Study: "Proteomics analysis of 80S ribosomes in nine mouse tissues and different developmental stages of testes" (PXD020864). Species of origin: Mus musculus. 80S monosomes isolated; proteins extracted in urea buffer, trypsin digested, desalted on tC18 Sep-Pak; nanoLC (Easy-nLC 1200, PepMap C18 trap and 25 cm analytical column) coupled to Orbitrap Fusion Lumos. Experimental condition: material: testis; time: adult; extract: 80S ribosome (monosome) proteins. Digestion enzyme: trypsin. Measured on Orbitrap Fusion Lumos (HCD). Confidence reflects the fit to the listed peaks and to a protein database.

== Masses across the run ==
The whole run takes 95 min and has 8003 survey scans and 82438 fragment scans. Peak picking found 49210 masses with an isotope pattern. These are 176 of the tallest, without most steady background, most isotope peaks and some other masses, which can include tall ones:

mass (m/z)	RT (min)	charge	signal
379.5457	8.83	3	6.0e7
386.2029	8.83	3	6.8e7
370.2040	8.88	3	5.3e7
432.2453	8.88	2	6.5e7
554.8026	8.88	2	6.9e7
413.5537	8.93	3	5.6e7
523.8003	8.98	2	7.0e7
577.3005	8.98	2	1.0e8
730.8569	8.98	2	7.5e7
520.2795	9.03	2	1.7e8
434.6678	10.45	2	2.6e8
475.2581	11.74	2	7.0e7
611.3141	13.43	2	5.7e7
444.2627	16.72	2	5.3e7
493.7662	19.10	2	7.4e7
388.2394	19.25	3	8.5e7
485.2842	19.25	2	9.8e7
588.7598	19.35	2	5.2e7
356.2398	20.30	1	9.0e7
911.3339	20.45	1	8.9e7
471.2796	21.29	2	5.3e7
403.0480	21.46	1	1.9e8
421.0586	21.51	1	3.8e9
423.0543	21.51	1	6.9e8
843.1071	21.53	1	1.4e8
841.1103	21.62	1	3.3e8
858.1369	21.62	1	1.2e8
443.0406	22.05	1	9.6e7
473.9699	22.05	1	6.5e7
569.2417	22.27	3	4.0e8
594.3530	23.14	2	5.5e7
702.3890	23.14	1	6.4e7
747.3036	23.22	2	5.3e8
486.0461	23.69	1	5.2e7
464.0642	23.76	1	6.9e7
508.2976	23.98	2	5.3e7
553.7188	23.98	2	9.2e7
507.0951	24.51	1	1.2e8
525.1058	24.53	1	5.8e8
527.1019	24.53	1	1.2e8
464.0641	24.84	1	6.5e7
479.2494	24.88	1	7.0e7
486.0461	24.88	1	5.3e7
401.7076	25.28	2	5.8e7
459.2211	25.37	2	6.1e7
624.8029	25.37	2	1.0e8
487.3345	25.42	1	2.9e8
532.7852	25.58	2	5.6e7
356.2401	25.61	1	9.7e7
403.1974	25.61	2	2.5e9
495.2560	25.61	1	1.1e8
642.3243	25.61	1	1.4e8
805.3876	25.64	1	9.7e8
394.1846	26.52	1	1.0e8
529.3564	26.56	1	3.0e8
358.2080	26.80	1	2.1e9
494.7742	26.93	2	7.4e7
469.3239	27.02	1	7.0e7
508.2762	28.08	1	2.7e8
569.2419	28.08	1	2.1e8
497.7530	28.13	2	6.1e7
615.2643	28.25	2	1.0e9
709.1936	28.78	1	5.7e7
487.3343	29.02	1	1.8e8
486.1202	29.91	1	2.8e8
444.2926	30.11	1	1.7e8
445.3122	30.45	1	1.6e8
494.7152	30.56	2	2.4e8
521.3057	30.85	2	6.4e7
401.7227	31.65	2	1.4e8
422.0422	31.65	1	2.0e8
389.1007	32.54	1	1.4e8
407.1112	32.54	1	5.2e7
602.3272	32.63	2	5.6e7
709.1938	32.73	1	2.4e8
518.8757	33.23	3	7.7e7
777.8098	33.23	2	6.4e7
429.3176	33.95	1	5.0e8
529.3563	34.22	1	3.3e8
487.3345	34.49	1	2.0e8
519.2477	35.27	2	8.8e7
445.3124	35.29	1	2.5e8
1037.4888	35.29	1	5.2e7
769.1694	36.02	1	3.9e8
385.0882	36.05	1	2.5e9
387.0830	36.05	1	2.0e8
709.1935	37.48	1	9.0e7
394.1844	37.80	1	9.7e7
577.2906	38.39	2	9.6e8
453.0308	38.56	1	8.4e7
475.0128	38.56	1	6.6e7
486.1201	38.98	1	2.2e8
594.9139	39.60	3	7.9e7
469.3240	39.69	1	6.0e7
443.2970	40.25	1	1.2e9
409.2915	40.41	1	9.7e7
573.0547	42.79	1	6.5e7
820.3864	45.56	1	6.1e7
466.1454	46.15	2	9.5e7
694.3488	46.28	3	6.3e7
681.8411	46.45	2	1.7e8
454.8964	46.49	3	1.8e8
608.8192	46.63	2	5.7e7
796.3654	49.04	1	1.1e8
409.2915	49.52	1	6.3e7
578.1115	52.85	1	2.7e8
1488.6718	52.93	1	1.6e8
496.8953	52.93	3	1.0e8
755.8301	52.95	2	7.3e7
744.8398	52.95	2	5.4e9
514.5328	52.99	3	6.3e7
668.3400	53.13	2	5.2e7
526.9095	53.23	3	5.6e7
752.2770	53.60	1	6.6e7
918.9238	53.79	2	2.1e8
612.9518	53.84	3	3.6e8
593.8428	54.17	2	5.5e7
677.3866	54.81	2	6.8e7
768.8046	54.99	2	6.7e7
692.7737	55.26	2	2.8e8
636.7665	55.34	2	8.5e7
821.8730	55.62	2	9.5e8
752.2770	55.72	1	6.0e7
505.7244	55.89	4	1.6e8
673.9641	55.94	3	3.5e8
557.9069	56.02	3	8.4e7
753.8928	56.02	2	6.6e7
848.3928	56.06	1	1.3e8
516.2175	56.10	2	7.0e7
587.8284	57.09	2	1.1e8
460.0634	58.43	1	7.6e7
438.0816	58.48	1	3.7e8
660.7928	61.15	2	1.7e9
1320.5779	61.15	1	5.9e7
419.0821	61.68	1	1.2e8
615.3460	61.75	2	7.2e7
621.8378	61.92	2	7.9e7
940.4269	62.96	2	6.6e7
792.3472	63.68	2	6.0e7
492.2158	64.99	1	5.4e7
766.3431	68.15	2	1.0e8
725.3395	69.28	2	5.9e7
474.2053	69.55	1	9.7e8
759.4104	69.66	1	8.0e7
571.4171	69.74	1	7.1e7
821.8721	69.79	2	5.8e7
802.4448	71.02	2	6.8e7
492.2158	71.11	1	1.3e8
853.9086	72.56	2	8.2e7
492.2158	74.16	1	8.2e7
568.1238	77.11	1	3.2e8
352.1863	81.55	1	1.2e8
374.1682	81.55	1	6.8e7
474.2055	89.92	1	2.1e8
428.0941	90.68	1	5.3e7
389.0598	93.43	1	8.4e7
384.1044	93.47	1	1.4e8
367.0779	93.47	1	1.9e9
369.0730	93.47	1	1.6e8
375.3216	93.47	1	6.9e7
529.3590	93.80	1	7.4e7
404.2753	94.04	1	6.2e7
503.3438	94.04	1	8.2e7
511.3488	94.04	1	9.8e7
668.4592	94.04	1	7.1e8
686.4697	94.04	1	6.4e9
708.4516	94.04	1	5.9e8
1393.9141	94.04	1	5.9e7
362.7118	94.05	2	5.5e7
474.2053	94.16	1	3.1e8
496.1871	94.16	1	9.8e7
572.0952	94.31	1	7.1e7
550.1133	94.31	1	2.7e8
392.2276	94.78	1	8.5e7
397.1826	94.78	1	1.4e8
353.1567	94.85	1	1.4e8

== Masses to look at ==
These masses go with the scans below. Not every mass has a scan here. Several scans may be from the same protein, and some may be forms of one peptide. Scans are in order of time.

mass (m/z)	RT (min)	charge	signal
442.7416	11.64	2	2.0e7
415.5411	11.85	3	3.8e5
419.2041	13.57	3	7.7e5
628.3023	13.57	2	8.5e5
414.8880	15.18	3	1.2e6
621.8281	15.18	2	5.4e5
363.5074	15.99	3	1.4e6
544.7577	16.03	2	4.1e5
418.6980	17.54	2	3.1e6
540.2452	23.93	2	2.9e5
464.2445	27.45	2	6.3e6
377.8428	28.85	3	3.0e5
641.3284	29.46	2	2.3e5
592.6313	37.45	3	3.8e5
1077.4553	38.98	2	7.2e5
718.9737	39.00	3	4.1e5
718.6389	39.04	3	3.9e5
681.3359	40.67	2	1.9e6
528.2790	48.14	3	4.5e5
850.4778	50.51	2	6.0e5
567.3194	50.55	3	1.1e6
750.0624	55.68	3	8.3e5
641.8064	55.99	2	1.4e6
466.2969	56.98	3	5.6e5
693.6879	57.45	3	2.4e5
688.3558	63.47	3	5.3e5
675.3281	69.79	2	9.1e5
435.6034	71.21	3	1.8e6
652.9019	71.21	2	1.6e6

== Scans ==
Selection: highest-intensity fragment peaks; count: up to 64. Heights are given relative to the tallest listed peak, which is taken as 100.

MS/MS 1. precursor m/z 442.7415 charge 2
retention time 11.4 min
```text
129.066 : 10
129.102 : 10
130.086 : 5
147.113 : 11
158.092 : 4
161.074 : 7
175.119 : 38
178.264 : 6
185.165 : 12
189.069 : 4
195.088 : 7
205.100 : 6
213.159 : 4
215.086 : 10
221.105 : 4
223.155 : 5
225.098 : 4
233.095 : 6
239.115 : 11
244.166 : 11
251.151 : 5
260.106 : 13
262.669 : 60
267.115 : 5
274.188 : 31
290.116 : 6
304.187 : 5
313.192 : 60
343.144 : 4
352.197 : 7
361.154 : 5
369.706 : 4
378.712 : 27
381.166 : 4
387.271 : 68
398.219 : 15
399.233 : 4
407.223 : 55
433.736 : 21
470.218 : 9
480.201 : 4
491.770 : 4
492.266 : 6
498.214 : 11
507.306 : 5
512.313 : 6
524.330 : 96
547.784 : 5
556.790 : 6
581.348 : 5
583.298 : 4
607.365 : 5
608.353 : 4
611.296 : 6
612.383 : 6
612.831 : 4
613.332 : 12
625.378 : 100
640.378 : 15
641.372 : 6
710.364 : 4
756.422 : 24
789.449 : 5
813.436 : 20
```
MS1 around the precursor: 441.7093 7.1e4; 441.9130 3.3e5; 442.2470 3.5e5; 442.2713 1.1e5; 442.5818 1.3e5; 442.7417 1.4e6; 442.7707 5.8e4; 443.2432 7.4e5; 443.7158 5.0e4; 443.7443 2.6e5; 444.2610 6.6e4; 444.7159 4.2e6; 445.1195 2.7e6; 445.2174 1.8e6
Assignment: AGMTHIVR
Probability correct: 0.99
Source protein: Large ribosomal subunit protein uL3 (Rpl3, P27659)
Explained peaks:
625.378 → y5
524.330 → y4
387.271 → y3
313.192 → y5(2+)
262.669 → y4(2+)
407.223 → y7(2+)
175.119 → y1
274.188 → y2
378.712 → y6(2+)
756.422 → y6
433.736 → parent-H2O(2+)
813.436 → y7
398.219 → y7-H2O(2+)
260.106 → b3
185.165 → int IV-CO
498.214 → b5
239.115 → int TH
215.086 → int MT-H2O
129.066 → b2
470.218 → a5
352.197 → int THI
161.074 → int GM-CO
611.296 → b6
233.095 → int MT
205.100 → int MT-CO
290.116 → int GMT
361.154 → b4
223.155 → int HI-CO
607.365 → y5-H2O
507.306 → y4-NH3
251.151 → int HI
304.187 → y5-H2O(2+)
480.201 → b5-H2O
189.069 → int GM
343.144 → b4-H2O
221.105 → int TH-H2O
583.298 → a6
369.706 → y6-H2O(2+)
158.092 → y1-NH3
213.159 → int IV
710.364 → b7
608.353 → y5-NH3

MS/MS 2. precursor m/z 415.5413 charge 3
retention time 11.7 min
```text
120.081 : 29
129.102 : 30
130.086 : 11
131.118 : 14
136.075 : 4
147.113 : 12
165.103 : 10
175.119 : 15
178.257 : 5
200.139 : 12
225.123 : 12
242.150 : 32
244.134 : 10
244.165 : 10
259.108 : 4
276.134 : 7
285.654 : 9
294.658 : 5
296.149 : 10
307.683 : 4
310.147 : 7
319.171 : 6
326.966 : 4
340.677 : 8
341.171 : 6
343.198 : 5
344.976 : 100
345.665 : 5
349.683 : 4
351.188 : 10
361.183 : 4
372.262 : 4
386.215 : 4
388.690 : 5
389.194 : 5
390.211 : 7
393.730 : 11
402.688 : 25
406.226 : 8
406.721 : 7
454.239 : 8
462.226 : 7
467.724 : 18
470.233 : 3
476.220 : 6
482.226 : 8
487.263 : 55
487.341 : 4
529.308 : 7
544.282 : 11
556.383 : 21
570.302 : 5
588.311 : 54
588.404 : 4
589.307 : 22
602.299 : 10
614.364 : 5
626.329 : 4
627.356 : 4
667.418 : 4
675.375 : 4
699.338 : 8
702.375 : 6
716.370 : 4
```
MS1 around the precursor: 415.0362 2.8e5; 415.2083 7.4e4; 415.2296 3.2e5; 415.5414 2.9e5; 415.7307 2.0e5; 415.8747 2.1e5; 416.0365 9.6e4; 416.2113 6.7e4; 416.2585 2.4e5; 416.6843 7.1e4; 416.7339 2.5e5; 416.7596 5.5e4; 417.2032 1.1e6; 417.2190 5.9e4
Assignment: RGHMHANFFK
Probability correct: 0.99
Source protein: Steroid 17-alpha-hydroxylase/17,20 lyase (Cyp17a1, P27786)
Explained peaks:
129.102 → y1-H2O
120.081 → Imm-F
402.688 → b7(2+)
147.113 → y1
130.086 → y1-NH3
351.188 → b3
482.226 → b4
310.147 → b5(2+)
476.220 → b8(2+)
345.665 → b6(2+)
626.329 → y5

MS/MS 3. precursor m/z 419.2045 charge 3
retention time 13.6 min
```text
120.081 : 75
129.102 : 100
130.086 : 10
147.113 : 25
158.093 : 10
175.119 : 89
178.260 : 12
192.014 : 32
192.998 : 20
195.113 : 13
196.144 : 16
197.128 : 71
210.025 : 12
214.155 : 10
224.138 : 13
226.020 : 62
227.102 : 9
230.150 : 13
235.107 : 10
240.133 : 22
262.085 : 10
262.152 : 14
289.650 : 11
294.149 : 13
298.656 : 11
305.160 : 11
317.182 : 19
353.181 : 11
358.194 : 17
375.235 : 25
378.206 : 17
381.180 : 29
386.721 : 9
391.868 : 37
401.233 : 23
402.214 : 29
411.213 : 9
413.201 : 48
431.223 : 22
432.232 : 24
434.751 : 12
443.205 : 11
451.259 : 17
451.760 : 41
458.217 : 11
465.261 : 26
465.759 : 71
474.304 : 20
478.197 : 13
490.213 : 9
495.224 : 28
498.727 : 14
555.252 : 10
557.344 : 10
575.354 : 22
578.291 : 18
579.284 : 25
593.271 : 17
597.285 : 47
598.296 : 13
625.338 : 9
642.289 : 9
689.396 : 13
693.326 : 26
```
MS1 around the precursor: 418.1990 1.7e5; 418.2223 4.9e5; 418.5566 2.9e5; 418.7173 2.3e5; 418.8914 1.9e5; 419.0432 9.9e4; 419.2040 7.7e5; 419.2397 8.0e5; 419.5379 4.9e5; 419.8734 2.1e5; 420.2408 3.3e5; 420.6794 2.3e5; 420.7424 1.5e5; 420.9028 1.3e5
Assignment: QLEKDFNSM[Oxidation]K
Probability correct: 0.99
Source protein: Large ribosomal subunit protein uL3 (Rpl3, P27659)
Explained peaks:
129.102 → y1-H2O
120.081 → Imm-F
413.201 → parent-H2O(3+)
597.285 → b5-NH3
381.180 → y3
495.224 → y4
147.113 → y1
431.223 → y4-CH4SO
317.182 → y3-CH4SO
578.291 → y5-CH4SO
498.727 → y8-H2O(2+)
478.197 → y4-NH3
230.150 → y2-CH4SO
294.149 → y2
224.138 → b2-H2O
298.656 → b5-H2O(2+)
443.205 → y7(2+)
353.181 → b3-H2O
130.086 → y1-NH3
555.252 → b9(2+)
214.155 → a2
642.289 → y5
411.213 → y7-CH4SO(2+)

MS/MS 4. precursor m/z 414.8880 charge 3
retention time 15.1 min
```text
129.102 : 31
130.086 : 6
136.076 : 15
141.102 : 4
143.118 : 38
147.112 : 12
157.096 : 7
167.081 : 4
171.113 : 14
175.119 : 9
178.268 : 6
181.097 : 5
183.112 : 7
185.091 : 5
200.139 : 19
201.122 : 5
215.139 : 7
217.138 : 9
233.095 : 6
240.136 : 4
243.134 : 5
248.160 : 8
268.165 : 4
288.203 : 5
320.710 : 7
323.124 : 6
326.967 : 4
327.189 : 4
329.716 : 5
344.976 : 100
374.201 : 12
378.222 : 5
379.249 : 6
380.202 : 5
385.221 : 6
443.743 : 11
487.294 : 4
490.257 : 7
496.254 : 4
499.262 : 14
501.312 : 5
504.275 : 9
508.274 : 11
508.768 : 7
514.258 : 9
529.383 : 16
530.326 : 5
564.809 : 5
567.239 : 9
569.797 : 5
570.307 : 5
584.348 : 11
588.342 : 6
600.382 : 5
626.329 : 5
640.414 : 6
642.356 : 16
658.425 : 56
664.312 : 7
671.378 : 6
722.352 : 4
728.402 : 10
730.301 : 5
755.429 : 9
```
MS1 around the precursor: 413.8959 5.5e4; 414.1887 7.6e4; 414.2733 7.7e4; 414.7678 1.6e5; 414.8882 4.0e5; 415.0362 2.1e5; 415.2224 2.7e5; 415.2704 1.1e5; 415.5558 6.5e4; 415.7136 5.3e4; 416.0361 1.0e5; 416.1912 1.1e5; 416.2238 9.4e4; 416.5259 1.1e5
Assignment: NLEMIKEHTK
Probability correct: 0.99
Source protein: Steroid 17-alpha-hydroxylase/17,20 lyase (Cyp17a1, P27786)
Explained peaks:
129.102 → y1-H2O
200.139 → a2
642.356 → y5
499.262 → y8-H2O(2+)
147.112 → y1
508.274 → y8(2+)
443.743 → y7(2+)
514.258 → y4
755.429 → y6
248.160 → y2
385.221 → y3
130.086 → y1-NH3
378.222 → y6(2+)
564.809 → y9(2+)
496.254 → y4-H2O

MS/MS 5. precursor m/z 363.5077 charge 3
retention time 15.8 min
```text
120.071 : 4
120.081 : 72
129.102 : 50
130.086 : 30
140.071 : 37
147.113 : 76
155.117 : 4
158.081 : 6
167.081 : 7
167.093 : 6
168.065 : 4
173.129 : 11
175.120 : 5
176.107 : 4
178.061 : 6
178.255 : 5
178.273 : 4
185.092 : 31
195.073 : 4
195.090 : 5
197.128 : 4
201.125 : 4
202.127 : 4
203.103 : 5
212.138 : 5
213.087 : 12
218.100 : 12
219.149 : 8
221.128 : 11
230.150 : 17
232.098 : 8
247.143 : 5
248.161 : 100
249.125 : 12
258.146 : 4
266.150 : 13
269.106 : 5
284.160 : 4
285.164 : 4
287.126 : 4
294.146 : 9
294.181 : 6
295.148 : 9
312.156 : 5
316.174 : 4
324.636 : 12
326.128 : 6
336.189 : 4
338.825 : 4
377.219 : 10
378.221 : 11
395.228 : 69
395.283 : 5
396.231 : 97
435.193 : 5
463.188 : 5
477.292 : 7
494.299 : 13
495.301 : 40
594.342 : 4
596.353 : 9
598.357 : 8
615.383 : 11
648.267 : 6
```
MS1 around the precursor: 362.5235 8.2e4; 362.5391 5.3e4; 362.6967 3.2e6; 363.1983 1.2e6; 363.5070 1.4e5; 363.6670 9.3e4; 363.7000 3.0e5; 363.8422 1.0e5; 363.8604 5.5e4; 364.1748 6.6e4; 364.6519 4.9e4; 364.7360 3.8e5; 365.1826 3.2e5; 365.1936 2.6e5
Against scan 2, this peptide measures about 156.10 Da lighter. The peaks in common include scan 2's y1. Shifted by that mass, divided by the ion's charge: scan 2's b3 to 195.090 (b2 here), b4 to 326.128 (b3 here), b5(2+) to 232.098 (b4(2+) here), b7(2+) to 324.636 (b6(2+) here).
Assignment: GHMHANFFK
Probability correct: 0.99
Source protein: Steroid 17-alpha-hydroxylase/17,20 lyase (Cyp17a1, P27786)
Explained peaks:
147.113 → y1
120.081 → Imm-F
129.102 → y1-H2O
130.086 → y1-NH3
324.636 → b6(2+)
221.128 → y3(2+)
232.098 → b4(2+)
167.093 → a2
326.128 → b3
294.181 → y2
648.267 → b6
435.193 → a4
463.188 → b4
195.090 → b2

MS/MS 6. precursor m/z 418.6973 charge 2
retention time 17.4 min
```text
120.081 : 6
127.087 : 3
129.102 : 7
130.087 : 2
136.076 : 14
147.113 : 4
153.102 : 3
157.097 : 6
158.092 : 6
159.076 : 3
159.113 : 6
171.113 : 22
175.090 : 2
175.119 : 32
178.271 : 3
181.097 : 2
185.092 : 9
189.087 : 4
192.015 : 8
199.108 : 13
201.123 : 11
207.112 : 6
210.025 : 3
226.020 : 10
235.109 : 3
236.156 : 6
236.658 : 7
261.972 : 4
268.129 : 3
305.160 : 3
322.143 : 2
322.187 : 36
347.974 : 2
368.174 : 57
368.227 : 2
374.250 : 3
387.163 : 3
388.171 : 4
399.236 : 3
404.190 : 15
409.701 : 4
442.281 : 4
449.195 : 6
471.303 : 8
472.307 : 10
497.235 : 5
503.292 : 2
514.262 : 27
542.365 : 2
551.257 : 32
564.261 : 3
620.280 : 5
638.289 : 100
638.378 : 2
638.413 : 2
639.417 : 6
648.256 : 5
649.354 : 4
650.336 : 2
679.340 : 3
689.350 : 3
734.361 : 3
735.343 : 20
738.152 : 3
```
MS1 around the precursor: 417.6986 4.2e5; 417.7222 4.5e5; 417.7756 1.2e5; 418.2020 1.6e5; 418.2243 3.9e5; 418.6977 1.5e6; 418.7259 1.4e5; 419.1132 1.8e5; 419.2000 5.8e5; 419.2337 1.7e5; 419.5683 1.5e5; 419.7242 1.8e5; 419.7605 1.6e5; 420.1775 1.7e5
Assignment: TPSFNDR
Probability correct: 0.99
Source protein: Steroid 17-alpha-hydroxylase/17,20 lyase (Cyp17a1, P27786)
Explained peaks:
638.289 → y5
368.174 → y6(2+)
175.119 → y1
551.257 → y4
171.113 → a2
735.343 → y6
404.190 → y3
199.108 → b2
185.092 → int PS
157.097 → int PS-CO
207.112 → int SF-CO
120.081 → Imm-F
158.092 → y1-NH3
620.280 → y5-H2O
235.109 → int SF
387.163 → y3-NH3
268.129 → b3-H2O
181.097 → b2-H2O

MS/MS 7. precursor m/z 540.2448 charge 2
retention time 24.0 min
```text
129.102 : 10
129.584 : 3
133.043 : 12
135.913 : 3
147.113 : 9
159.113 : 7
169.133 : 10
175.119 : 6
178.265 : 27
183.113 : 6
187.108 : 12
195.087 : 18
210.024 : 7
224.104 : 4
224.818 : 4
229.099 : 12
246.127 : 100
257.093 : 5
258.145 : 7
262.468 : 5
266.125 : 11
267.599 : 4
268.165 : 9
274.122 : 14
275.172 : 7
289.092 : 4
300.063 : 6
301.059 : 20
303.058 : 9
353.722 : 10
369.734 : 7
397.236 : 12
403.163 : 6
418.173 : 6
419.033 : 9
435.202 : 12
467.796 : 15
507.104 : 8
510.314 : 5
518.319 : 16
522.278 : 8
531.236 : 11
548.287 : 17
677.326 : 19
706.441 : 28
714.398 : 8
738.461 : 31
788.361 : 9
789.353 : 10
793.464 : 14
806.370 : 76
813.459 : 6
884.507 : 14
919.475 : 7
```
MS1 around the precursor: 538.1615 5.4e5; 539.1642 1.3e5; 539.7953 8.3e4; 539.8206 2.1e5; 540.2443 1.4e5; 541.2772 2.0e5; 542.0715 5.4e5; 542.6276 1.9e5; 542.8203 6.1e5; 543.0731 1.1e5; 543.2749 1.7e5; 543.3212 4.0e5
Assignment: C[Carbamidomethyl]IEELC[Carbamidomethyl]QK
Probability correct: 0.99
Source protein: Microtubule nucleation factor SSNA1 (Ssna1, Q9JJ94)
Explained peaks:
246.127 → a2
806.370 → y6
677.326 → y5
548.287 → y4
274.122 → b2
435.202 → y3
133.043 → a1
531.236 → parent-H2O(2+)
129.102 → y1-H2O
789.353 → y6-NH3
788.361 → y6-H2O
147.113 → y1
275.172 → y2
258.145 → y2-NH3
403.163 → b3
418.173 → y3-NH3

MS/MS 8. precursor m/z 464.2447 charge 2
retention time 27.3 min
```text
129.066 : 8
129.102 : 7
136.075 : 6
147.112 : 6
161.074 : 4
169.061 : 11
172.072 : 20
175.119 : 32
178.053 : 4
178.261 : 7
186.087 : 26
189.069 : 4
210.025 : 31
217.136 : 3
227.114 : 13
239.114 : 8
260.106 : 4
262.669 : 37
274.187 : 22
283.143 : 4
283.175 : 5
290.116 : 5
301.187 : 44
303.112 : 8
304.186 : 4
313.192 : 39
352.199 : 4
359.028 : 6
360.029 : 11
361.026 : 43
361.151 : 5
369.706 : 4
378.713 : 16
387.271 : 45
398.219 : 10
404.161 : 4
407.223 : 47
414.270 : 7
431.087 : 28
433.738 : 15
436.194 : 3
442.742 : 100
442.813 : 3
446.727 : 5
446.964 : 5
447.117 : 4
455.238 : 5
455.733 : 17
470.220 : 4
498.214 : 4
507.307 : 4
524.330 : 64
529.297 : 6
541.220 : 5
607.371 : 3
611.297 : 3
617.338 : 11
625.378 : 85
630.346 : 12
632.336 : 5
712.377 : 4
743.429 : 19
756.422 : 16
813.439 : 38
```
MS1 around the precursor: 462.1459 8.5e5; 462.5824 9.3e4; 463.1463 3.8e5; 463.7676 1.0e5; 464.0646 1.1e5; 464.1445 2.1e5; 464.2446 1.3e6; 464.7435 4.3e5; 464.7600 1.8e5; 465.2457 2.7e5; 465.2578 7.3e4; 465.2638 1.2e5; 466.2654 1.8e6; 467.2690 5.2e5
Against scan 1, the neutral mass is about 43.01 Da heavier. The peaks in common include that scan's y4, y4(2+), y5, y5(2+), y6, y6(2+), y7 and y7(2+). Moved by the same mass: that scan's b2 to 172.072, b3 to 303.112, b4 to 404.161, b5 to 541.220.
Assignment: [Carbamyl]-AGMTHIVR
Probability correct: 0.85
Source protein: Large ribosomal subunit protein uL3 (Rpl3, P27659)
Explained peaks:
625.378 → y5
524.330 → y4
407.223 → y7(2+)
387.271 → y3
313.192 → y5(2+)
813.439 → y7
262.669 → y4(2+)
175.119 → y1
274.187 → y2
172.072 → b2
455.733 → parent-NH3(2+)
378.713 → y6(2+)
756.422 → y6
398.219 → y7-H2O(2+)
239.114 → int TH
303.112 → b3
290.116 → int GMT
455.238 → parent-H2O(2+)
541.220 → b5
161.074 → int GM-CO
304.186 → y5-H2O(2+)
404.161 → b4
369.706 → y6-H2O(2+)
507.307 → y4-NH3
189.069 → int GM
352.199 → int THI
607.371 → y5-H2O

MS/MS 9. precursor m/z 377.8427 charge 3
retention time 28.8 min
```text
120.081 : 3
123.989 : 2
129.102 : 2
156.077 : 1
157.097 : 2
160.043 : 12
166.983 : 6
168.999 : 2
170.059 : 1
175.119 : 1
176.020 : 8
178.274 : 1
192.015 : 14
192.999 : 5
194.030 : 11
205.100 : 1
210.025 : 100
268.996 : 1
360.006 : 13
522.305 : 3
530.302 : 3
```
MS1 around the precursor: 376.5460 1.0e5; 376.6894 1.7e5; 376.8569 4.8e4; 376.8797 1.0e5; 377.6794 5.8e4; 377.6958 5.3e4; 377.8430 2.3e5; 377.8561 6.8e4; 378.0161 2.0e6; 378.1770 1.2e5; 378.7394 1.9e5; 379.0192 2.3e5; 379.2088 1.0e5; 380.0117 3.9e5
Assignment: no confident match

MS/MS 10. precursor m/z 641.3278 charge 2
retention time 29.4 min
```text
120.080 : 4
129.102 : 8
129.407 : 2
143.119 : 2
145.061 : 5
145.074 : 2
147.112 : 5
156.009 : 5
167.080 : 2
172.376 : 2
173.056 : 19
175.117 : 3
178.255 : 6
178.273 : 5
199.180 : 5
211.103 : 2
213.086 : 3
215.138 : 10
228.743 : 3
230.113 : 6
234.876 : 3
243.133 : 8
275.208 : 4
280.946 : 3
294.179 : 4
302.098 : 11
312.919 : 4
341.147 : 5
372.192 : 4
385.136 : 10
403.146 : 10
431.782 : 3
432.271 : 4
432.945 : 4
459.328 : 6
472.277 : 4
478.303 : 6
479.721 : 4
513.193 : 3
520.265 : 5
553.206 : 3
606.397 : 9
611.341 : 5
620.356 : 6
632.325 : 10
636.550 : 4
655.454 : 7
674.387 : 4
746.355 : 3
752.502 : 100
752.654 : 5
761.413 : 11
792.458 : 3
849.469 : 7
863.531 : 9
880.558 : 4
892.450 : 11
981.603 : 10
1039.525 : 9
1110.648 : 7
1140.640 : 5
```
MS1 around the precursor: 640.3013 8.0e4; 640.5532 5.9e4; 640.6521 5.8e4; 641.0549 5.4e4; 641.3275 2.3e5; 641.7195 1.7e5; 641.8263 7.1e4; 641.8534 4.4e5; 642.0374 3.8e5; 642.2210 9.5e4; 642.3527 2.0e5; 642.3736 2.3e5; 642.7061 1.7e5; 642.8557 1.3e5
Assignment: ELFMSGVNKEK
Probability correct: 0.99
Source protein: ADP/ATP translocase 4 (Slc25a31, Q3V132)
Explained peaks:
761.413 → y7
892.450 → y8
632.325 → parent-H2O(2+)
215.138 → a2
1039.525 → y9
129.102 → y1-H2O
243.133 → b2
147.112 → y1
520.265 → y9(2+)
372.192 → b3-H2O
120.080 → Imm-F
674.387 → y6
746.355 → b7-H2O

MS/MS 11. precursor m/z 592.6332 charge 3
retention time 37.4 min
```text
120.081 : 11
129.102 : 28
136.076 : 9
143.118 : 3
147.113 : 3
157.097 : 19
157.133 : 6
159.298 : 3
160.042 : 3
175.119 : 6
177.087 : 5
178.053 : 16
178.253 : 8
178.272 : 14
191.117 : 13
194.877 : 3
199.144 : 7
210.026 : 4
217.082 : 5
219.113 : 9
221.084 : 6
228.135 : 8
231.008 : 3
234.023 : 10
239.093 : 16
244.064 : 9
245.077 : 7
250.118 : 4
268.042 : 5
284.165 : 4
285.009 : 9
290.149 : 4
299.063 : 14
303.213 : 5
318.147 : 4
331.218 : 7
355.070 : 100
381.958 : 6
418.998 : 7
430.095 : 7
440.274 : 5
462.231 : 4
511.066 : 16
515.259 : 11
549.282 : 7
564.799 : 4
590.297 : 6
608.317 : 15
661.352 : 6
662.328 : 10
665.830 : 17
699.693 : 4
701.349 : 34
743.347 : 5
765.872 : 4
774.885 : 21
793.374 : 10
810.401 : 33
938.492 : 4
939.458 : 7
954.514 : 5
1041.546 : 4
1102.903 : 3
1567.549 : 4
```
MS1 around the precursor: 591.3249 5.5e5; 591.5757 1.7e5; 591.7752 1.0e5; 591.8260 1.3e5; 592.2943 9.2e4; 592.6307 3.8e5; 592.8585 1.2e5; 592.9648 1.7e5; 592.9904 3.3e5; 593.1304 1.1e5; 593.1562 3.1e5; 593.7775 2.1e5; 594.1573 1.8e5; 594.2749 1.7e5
Assignment: GVAFADSSSSWQLHRK
Probability correct: 0.99
Source protein: Steroid 17-alpha-hydroxylase/17,20 lyase (Cyp17a1, P27786)
Explained peaks:
701.349 → y12(2+)
810.401 → y14(2+)
129.102 → a2
774.885 → y13(2+)
157.097 → b2
665.830 → y11(2+)
608.317 → y10(2+)
515.259 → int SWQL
120.081 → Imm-F
228.135 → b3
303.213 → y2
440.274 → y3
765.872 → y13-H2O(2+)
290.149 → int AFA
564.799 → y9(2+)
147.113 → y1

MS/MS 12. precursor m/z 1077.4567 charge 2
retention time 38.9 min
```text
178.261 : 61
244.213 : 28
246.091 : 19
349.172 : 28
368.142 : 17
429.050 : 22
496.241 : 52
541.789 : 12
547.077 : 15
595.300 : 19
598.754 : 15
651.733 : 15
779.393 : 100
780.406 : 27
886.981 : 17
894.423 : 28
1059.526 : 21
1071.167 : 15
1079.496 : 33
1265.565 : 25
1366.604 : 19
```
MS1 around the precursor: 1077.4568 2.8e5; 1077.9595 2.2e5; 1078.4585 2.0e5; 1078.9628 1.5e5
Assignment: MNAENNNTGEGQDPSVFSDK
Probability correct: 0.90
Source protein: Steroid 17-alpha-hydroxylase/17,20 lyase (Cyp17a1, P27786)
Explained peaks:
779.393 → y7
496.241 → y4
1079.496 → y10
349.172 → y3
894.423 → y8
1265.565 → y12
246.091 → b2
1366.604 → y13

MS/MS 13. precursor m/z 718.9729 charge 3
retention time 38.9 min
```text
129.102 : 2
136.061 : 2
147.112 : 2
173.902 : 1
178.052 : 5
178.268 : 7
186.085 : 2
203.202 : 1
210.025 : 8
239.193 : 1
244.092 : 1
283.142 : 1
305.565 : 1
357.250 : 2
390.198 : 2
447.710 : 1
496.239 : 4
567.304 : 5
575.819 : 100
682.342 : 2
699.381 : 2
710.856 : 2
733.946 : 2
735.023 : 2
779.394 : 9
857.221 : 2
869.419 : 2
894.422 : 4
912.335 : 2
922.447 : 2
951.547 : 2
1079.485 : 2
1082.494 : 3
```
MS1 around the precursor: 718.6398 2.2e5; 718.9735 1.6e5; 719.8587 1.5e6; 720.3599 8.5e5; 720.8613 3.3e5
Assignment: MNAENNNTGEGQDPSVFSDK via the M+1 peak
Probability correct: 0.90
Source protein: Steroid 17-alpha-hydroxylase/17,20 lyase (Cyp17a1, P27786)
Explained peaks:
779.394 → y7
894.422 → y8
496.239 → y4
682.342 → y6
1079.485 → y10
147.112 → y1
129.102 → y1-H2O
390.198 → y7(2+)
447.710 → y8(2+)

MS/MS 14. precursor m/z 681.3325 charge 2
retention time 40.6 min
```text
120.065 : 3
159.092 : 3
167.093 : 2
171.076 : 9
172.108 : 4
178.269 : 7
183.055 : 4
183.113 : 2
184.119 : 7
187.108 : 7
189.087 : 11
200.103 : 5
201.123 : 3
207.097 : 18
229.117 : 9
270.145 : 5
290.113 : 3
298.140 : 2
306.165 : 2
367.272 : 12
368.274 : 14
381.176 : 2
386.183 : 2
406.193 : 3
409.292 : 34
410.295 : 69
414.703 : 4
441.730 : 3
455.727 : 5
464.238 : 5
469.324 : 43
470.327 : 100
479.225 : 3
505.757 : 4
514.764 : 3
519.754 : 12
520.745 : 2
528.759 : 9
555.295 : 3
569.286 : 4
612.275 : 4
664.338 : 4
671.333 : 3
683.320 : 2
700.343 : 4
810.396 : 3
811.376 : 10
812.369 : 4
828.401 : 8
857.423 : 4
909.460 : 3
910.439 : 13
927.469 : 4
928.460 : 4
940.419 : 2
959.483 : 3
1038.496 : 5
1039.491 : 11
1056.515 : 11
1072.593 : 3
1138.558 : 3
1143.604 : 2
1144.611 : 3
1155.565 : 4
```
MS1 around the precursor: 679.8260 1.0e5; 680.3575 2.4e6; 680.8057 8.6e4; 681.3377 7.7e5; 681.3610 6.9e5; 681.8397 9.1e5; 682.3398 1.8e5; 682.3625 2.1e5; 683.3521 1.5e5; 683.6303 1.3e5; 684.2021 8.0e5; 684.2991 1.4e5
Assignment: QAWKDAQVEVST
Probability correct: 0.90
Source protein: Steroid 17-alpha-hydroxylase/17,20 lyase (Cyp17a1, P27786)
Explained peaks:
207.097 → y2
910.439 → b8-NH3
519.754 → b9-H2O(2+)
1039.491 → b9-NH3
1056.515 → b9
189.087 → y2-H2O
811.376 → b7-NH3
528.759 → b9(2+)
828.401 → b7
464.238 → b8(2+)
455.727 → b8-NH3(2+)
200.103 → b2
1038.496 → b9-H2O
927.469 → b8
700.343 → b6
414.703 → b7(2+)
612.275 → b5-NH3
569.286 → b10-H2O(2+)
172.108 → a2
1138.558 → b10-NH3
909.460 → b8-H2O
120.065 → y1
159.092 → Imm-W
810.396 → b7-H2O
406.193 → b7-NH3(2+)
386.183 → b3
306.165 → y3
683.320 → b6-NH3

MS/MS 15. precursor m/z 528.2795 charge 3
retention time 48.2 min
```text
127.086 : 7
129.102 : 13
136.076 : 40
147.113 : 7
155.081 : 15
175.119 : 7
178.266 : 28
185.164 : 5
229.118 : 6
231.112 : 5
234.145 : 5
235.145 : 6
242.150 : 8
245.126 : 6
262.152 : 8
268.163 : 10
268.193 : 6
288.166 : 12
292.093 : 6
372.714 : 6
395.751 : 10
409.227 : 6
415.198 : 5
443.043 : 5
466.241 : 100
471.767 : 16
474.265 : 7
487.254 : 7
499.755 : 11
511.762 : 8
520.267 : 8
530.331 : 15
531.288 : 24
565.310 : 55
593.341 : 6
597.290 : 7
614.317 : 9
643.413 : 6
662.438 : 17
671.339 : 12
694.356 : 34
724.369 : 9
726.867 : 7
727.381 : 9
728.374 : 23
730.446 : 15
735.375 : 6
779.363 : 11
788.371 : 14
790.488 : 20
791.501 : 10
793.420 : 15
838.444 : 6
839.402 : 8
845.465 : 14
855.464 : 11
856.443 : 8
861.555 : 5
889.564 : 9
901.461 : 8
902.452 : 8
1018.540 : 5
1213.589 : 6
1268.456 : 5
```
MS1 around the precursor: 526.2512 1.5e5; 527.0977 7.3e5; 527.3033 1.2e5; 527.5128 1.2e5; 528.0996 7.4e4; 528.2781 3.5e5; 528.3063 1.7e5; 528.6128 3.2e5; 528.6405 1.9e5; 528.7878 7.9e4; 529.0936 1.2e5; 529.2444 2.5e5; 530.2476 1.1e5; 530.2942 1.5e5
Assignment: IQKEIDQYVGFSR
Probability correct: 0.98
Source protein: Steroid 17-alpha-hydroxylase/17,20 lyase (Cyp17a1, P27786)
Explained peaks:
466.241 → y4
565.310 → y5
136.076 → Imm-Y
728.374 → y6
671.339 → y11(2+)
855.464 → b7
839.402 → y7-NH3
856.443 → y7
242.150 → b2
262.152 → y2
726.867 → y12-NH3(2+)
175.119 → y1
1213.589 → y10
735.375 → y12(2+)
245.126 → y2-NH3
838.444 → b7-NH3
409.227 → y3
1018.540 → b8

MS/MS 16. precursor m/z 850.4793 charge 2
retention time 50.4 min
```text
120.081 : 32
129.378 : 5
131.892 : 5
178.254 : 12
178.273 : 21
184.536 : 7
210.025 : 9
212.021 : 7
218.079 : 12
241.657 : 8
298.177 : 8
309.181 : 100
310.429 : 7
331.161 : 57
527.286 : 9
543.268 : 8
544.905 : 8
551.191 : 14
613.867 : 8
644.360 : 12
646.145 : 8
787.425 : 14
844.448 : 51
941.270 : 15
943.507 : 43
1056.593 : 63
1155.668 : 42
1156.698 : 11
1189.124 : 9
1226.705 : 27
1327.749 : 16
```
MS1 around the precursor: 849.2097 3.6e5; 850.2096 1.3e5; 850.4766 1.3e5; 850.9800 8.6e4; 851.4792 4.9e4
Assignment: LGTTTAVIVGHYQLAR
Probability correct: 0.90
Source protein: Steroid 17-alpha-hydroxylase/17,20 lyase (Cyp17a1, P27786)
Explained peaks:
1056.593 → y9
844.448 → y7
943.507 → y8
1155.668 → y10
1226.705 → y11
1327.749 → y12
787.425 → y6
644.360 → b7
527.286 → b6-H2O

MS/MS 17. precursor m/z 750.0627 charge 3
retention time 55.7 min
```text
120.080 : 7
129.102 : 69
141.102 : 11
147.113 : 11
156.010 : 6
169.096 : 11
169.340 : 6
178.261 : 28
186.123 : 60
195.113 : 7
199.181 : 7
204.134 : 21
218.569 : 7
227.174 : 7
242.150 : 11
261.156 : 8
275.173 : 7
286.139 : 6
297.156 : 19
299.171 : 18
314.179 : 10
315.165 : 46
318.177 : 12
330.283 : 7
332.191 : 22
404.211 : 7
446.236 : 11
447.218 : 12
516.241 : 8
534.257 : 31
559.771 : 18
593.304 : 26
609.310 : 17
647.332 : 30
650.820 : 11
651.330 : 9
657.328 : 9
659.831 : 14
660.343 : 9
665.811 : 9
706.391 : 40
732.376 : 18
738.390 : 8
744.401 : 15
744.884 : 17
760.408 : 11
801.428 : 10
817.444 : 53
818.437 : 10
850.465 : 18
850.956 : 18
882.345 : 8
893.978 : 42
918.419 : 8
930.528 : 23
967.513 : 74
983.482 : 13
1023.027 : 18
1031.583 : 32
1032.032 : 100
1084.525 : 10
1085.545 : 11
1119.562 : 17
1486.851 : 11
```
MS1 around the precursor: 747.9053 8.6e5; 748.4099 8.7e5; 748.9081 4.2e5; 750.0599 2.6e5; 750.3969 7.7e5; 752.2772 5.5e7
Assignment: GKEFSGRPQMVTLGLLSDQGK
Probability correct: 0.99
Source protein: Steroid 17-alpha-hydroxylase/17,20 lyase (Cyp17a1, P27786)
Explained peaks:
1032.032 → y19(2+)
967.513 → y18(2+)
129.102 → y1-H2O
186.123 → b2
817.444 → y8
315.165 → b3
893.978 → y17(2+)
1031.583 → y10
534.257 → y5
647.332 → y6
930.528 → y9
332.191 → y3
204.134 → y2
297.156 → b3-H2O
850.465 → y16(2+)
1023.027 → b19(2+)
559.771 → b10(2+)
744.884 → b14(2+)
609.310 → b11(2+)
744.401 → parent-NH3(3+)
659.831 → b12(2+)
447.218 → y4
169.096 → b2-NH3
760.408 → y7
147.113 → y1
650.820 → b12-H2O(2+)
801.428 → b15(2+)
651.330 → b12-NH3(2+)
516.241 → y5-H2O
120.080 → Imm-F
199.181 → int LL-CO
227.174 → int LL

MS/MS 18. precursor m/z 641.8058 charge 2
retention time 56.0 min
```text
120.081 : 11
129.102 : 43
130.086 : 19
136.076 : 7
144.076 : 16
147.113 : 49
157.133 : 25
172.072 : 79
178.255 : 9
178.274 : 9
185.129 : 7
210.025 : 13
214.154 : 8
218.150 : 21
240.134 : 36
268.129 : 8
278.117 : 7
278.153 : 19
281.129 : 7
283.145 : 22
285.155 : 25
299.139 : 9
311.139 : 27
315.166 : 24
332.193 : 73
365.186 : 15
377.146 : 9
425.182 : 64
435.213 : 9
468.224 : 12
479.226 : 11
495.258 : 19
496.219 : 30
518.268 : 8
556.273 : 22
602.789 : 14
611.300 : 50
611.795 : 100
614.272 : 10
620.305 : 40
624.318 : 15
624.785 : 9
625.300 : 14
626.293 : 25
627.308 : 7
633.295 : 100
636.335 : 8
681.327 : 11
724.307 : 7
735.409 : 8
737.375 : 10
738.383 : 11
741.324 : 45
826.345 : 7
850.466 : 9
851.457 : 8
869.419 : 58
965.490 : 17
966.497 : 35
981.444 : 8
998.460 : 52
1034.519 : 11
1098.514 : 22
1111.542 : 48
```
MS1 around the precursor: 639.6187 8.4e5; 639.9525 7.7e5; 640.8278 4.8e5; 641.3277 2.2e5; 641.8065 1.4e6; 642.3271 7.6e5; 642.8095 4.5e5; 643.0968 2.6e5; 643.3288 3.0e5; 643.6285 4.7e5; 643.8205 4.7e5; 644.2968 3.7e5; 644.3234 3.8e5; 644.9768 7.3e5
Assignment: [Carbamyl]-QLEKDFNSMK
Probability correct: 0.90
Source protein: Large ribosomal subunit protein uL3 (Rpl3, P27659)
Explained peaks:
633.295 → parent-NH3(2+)
172.072 → b1
869.419 → y7
998.460 → y8
147.113 → y1
1111.542 → y9
741.324 → y6
129.102 → y1-H2O
285.155 → b2
626.293 → y5
556.273 → y9(2+)
130.086 → y1-NH3
278.153 → y2
144.076 → a1
365.186 → y3
120.081 → Imm-F
479.226 → y4
377.146 → int DFN
435.213 → y7(2+)
268.129 → b2-NH3

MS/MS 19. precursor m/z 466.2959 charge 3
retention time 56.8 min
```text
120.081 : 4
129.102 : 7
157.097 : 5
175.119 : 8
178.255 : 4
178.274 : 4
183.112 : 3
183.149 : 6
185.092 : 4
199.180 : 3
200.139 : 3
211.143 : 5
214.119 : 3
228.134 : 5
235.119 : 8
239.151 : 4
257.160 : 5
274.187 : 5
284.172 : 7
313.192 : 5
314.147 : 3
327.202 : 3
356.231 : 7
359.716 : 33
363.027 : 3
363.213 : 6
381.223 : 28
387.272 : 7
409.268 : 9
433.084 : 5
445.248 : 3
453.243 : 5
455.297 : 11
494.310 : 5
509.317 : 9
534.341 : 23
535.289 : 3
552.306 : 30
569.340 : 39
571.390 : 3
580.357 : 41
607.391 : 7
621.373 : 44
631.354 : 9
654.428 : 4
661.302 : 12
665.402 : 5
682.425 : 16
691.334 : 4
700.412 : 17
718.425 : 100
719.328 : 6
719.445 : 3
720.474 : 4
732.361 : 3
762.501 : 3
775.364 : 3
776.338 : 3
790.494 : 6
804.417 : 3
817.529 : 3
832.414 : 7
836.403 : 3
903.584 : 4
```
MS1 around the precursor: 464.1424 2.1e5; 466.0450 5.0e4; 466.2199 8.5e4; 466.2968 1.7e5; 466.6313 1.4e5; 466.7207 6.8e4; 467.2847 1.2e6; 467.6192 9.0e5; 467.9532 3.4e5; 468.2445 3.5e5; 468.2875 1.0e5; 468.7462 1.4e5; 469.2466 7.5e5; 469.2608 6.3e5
Assignment: [Carbamyl]-IRPVAPLLIPHK
Probability correct: 0.75
Source protein: Steroid 17-alpha-hydroxylase/17,20 lyase (Cyp17a1, P27786), if the peptide is right
Explained peaks:
580.357 → b5
381.223 → y3
534.341 → y10-NH3(2+)
509.317 → b4
409.268 → y7(2+)
129.102 → a1
284.172 → y2
607.391 → y5
790.494 → b7
363.213 → y3-H2O
157.097 → b1
494.310 → y4
313.192 → b2
720.474 → y6
903.584 → b8
762.501 → a7
817.529 → y7

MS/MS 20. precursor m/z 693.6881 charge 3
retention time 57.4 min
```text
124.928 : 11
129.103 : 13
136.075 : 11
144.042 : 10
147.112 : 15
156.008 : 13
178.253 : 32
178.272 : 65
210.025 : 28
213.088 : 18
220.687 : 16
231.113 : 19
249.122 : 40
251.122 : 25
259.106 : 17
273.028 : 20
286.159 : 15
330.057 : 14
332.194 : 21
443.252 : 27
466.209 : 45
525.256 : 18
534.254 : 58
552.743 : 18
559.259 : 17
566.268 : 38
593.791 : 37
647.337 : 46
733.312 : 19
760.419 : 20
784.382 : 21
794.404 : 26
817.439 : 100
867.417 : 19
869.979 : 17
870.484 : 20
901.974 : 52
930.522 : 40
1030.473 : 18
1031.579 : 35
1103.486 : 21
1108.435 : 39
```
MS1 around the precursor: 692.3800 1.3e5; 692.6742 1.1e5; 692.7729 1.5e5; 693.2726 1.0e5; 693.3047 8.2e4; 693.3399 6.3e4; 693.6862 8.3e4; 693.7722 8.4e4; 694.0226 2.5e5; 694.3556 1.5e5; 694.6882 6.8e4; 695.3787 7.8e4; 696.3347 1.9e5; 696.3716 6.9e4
Compared with scan 17, the neutral mass is about 169.12 Da lighter. Recurring here: scan 17's y1, y3, y5, y6, y7, y8, y9 and y10.
Assignment: EFSGRPQM[Oxidation]VTLGLLSDQGK
Probability correct: 0.99
Source protein: Steroid 17-alpha-hydroxylase/17,20 lyase (Cyp17a1, P27786)
Explained peaks:
817.439 → y8
534.254 → y5
901.974 → y17(2+)
647.337 → y6
466.209 → b8-H2O(2+)
249.122 → a2
930.522 → y9
566.268 → b10-H2O(2+)
1031.579 → y10
332.194 → y3
784.382 → b7-H2O
760.419 → y7
870.484 → y17-CH4SO(2+) iso1
1030.473 → b9-H2O
559.259 → b5-H2O
259.106 → b2-H2O
869.979 → y17-CH4SO(2+)
147.112 → y1
129.103 → y1-H2O

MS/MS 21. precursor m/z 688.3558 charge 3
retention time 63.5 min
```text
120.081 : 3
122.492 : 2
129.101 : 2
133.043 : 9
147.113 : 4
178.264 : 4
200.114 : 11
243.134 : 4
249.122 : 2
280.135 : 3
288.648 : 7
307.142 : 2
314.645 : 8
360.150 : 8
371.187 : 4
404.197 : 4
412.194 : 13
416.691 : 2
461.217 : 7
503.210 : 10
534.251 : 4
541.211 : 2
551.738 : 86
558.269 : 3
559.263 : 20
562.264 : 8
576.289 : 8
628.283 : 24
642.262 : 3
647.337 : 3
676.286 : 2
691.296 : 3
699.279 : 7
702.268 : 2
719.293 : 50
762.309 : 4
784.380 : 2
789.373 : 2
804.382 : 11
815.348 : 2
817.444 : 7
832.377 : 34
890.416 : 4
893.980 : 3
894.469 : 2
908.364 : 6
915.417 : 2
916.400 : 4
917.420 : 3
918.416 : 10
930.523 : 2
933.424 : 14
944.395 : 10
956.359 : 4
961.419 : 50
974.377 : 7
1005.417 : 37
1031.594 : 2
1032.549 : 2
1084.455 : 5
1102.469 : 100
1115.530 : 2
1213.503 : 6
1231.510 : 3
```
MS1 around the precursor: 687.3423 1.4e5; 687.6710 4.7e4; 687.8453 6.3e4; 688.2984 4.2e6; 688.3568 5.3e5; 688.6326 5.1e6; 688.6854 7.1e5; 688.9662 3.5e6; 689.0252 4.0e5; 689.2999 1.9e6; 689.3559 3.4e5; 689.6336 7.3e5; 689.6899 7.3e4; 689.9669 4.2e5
Compared with scan 20, this peptide measures about 16.00 Da lighter. Recurring here: scan 20's y1, y5, y6, y8 and y9. Moved by the same mass, divided by the ion's charge: that scan's y17(2+) to 893.980.
Assignment: EFSGRPQMVTLGLLSDQGK
Probability correct: 0.90
Source protein: Steroid 17-alpha-hydroxylase/17,20 lyase (Cyp17a1, P27786)
Explained peaks:
559.263 → b5-H2O
933.424 → b8
817.444 → y8
916.400 → b8-NH3
147.113 → y1
534.251 → y5
120.081 → Imm-F
647.337 → y6
893.980 → y17(2+)
280.135 → b5-H2O(2+)
558.269 → b10-H2O(2+)
784.380 → b7-H2O
1115.530 → b10-H2O
249.122 → a2
915.417 → b8-H2O
930.523 → y9
129.101 → y1-H2O

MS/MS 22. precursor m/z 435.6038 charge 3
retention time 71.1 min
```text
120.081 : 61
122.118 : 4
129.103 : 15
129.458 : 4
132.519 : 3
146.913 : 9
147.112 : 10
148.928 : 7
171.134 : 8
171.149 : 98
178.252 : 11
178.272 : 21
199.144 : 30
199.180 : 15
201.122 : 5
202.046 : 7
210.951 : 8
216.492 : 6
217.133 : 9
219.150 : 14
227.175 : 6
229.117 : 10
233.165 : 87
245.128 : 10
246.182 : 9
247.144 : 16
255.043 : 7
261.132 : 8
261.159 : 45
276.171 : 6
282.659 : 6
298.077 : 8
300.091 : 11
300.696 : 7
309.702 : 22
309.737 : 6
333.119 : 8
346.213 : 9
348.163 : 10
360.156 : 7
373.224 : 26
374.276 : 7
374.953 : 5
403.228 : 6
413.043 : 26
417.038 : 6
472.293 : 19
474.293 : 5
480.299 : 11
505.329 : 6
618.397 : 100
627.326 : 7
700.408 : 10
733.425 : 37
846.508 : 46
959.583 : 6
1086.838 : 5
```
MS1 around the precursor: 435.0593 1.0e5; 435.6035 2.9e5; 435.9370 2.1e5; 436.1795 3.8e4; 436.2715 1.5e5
Assignment: VVFLIDPFKVK
Probability correct: 0.99
Source protein: Steroid 17-alpha-hydroxylase/17,20 lyase (Cyp17a1, P27786)
Explained peaks:
618.397 → y5
171.149 → a2
233.165 → int FL-CO
120.081 → Imm-F
846.508 → y7
261.159 → int FL
733.425 → y6
199.144 → b2
373.224 → int PFK
309.702 → y5(2+)
472.293 → int PFKV
247.144 → int VF
129.103 → y1-H2O
199.180 → int LI-CO
219.150 → int VF-CO
480.299 → y8(2+)
245.128 → int PF
147.112 → y1
229.117 → int ID
217.133 → int PF-CO
246.182 → y2
346.213 → b3
360.156 → int DPF
374.276 → y3
276.171 → int FK
959.583 → y8
227.175 → int LI
201.122 → int ID-CO

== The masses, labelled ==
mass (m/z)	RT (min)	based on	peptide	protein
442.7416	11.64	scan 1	AGMTHIVR	Rpl3
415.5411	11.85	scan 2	RGHMHANFFK	Cyp17a1
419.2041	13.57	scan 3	QLEKDFNSM[Oxidation]K	Rpl3
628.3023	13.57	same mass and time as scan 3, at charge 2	QLEKDFNSM[Oxidation]K	Rpl3
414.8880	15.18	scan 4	NLEMIKEHTK	Cyp17a1
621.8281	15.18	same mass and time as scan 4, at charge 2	NLEMIKEHTK	Cyp17a1
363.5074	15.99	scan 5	GHMHANFFK	Cyp17a1
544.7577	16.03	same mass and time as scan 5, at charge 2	GHMHANFFK	Cyp17a1
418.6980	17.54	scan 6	TPSFNDR	Cyp17a1
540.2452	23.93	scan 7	C[Carbamidomethyl]IEELC[Carbamidomethyl]QK	Ssna1
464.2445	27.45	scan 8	[Carbamyl]-AGMTHIVR	Rpl3
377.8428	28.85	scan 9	unknown	-
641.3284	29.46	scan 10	ELFMSGVNKEK	Slc25a31
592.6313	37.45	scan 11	GVAFADSSSSWQLHRK	Cyp17a1
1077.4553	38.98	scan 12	MNAENNNTGEGQDPSVFSDK	Cyp17a1
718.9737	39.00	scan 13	MNAENNNTGEGQDPSVFSDK via the M+1 peak	Cyp17a1
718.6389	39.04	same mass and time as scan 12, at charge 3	MNAENNNTGEGQDPSVFSDK	Cyp17a1
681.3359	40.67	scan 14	QAWKDAQVEVST	Cyp17a1
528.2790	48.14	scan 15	IQKEIDQYVGFSR	Cyp17a1
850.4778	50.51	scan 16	LGTTTAVIVGHYQLAR	Cyp17a1
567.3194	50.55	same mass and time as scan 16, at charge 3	LGTTTAVIVGHYQLAR	Cyp17a1
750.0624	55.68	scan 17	GKEFSGRPQMVTLGLLSDQGK	Cyp17a1
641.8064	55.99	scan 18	[Carbamyl]-QLEKDFNSMK	Rpl3
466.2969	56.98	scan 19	[Carbamyl]-IRPVAPLLIPHK (uncertain)	Cyp17a1, if the peptide is right
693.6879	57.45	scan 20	EFSGRPQM[Oxidation]VTLGLLSDQGK	Cyp17a1
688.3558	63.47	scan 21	EFSGRPQMVTLGLLSDQGK	Cyp17a1
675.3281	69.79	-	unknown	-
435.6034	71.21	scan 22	VVFLIDPFKVK	Cyp17a1
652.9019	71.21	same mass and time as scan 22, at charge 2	VVFLIDPFKVK	Cyp17a1

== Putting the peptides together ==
- Scans 1, 3, 8 and 18: 2 peptides of Large ribosomal subunit protein uL3 (Rpl3, P27659). These scans cover residues 51-58 and 145-154 of its 403 residues.
- Scans 2, 4, 5, 6, 11, 12, 13, 14, 15, 16, 17, 20, 21 and 22: 12 peptides of Steroid 17-alpha-hydroxylase/17,20 lyase (Cyp17a1, P27786). These scans cover residues 46-55, 68-83, 90-126, 227-236, 270-289, 327-346, 481-491 and 496-507 of its 507 residues. Scan 19 may belong here too.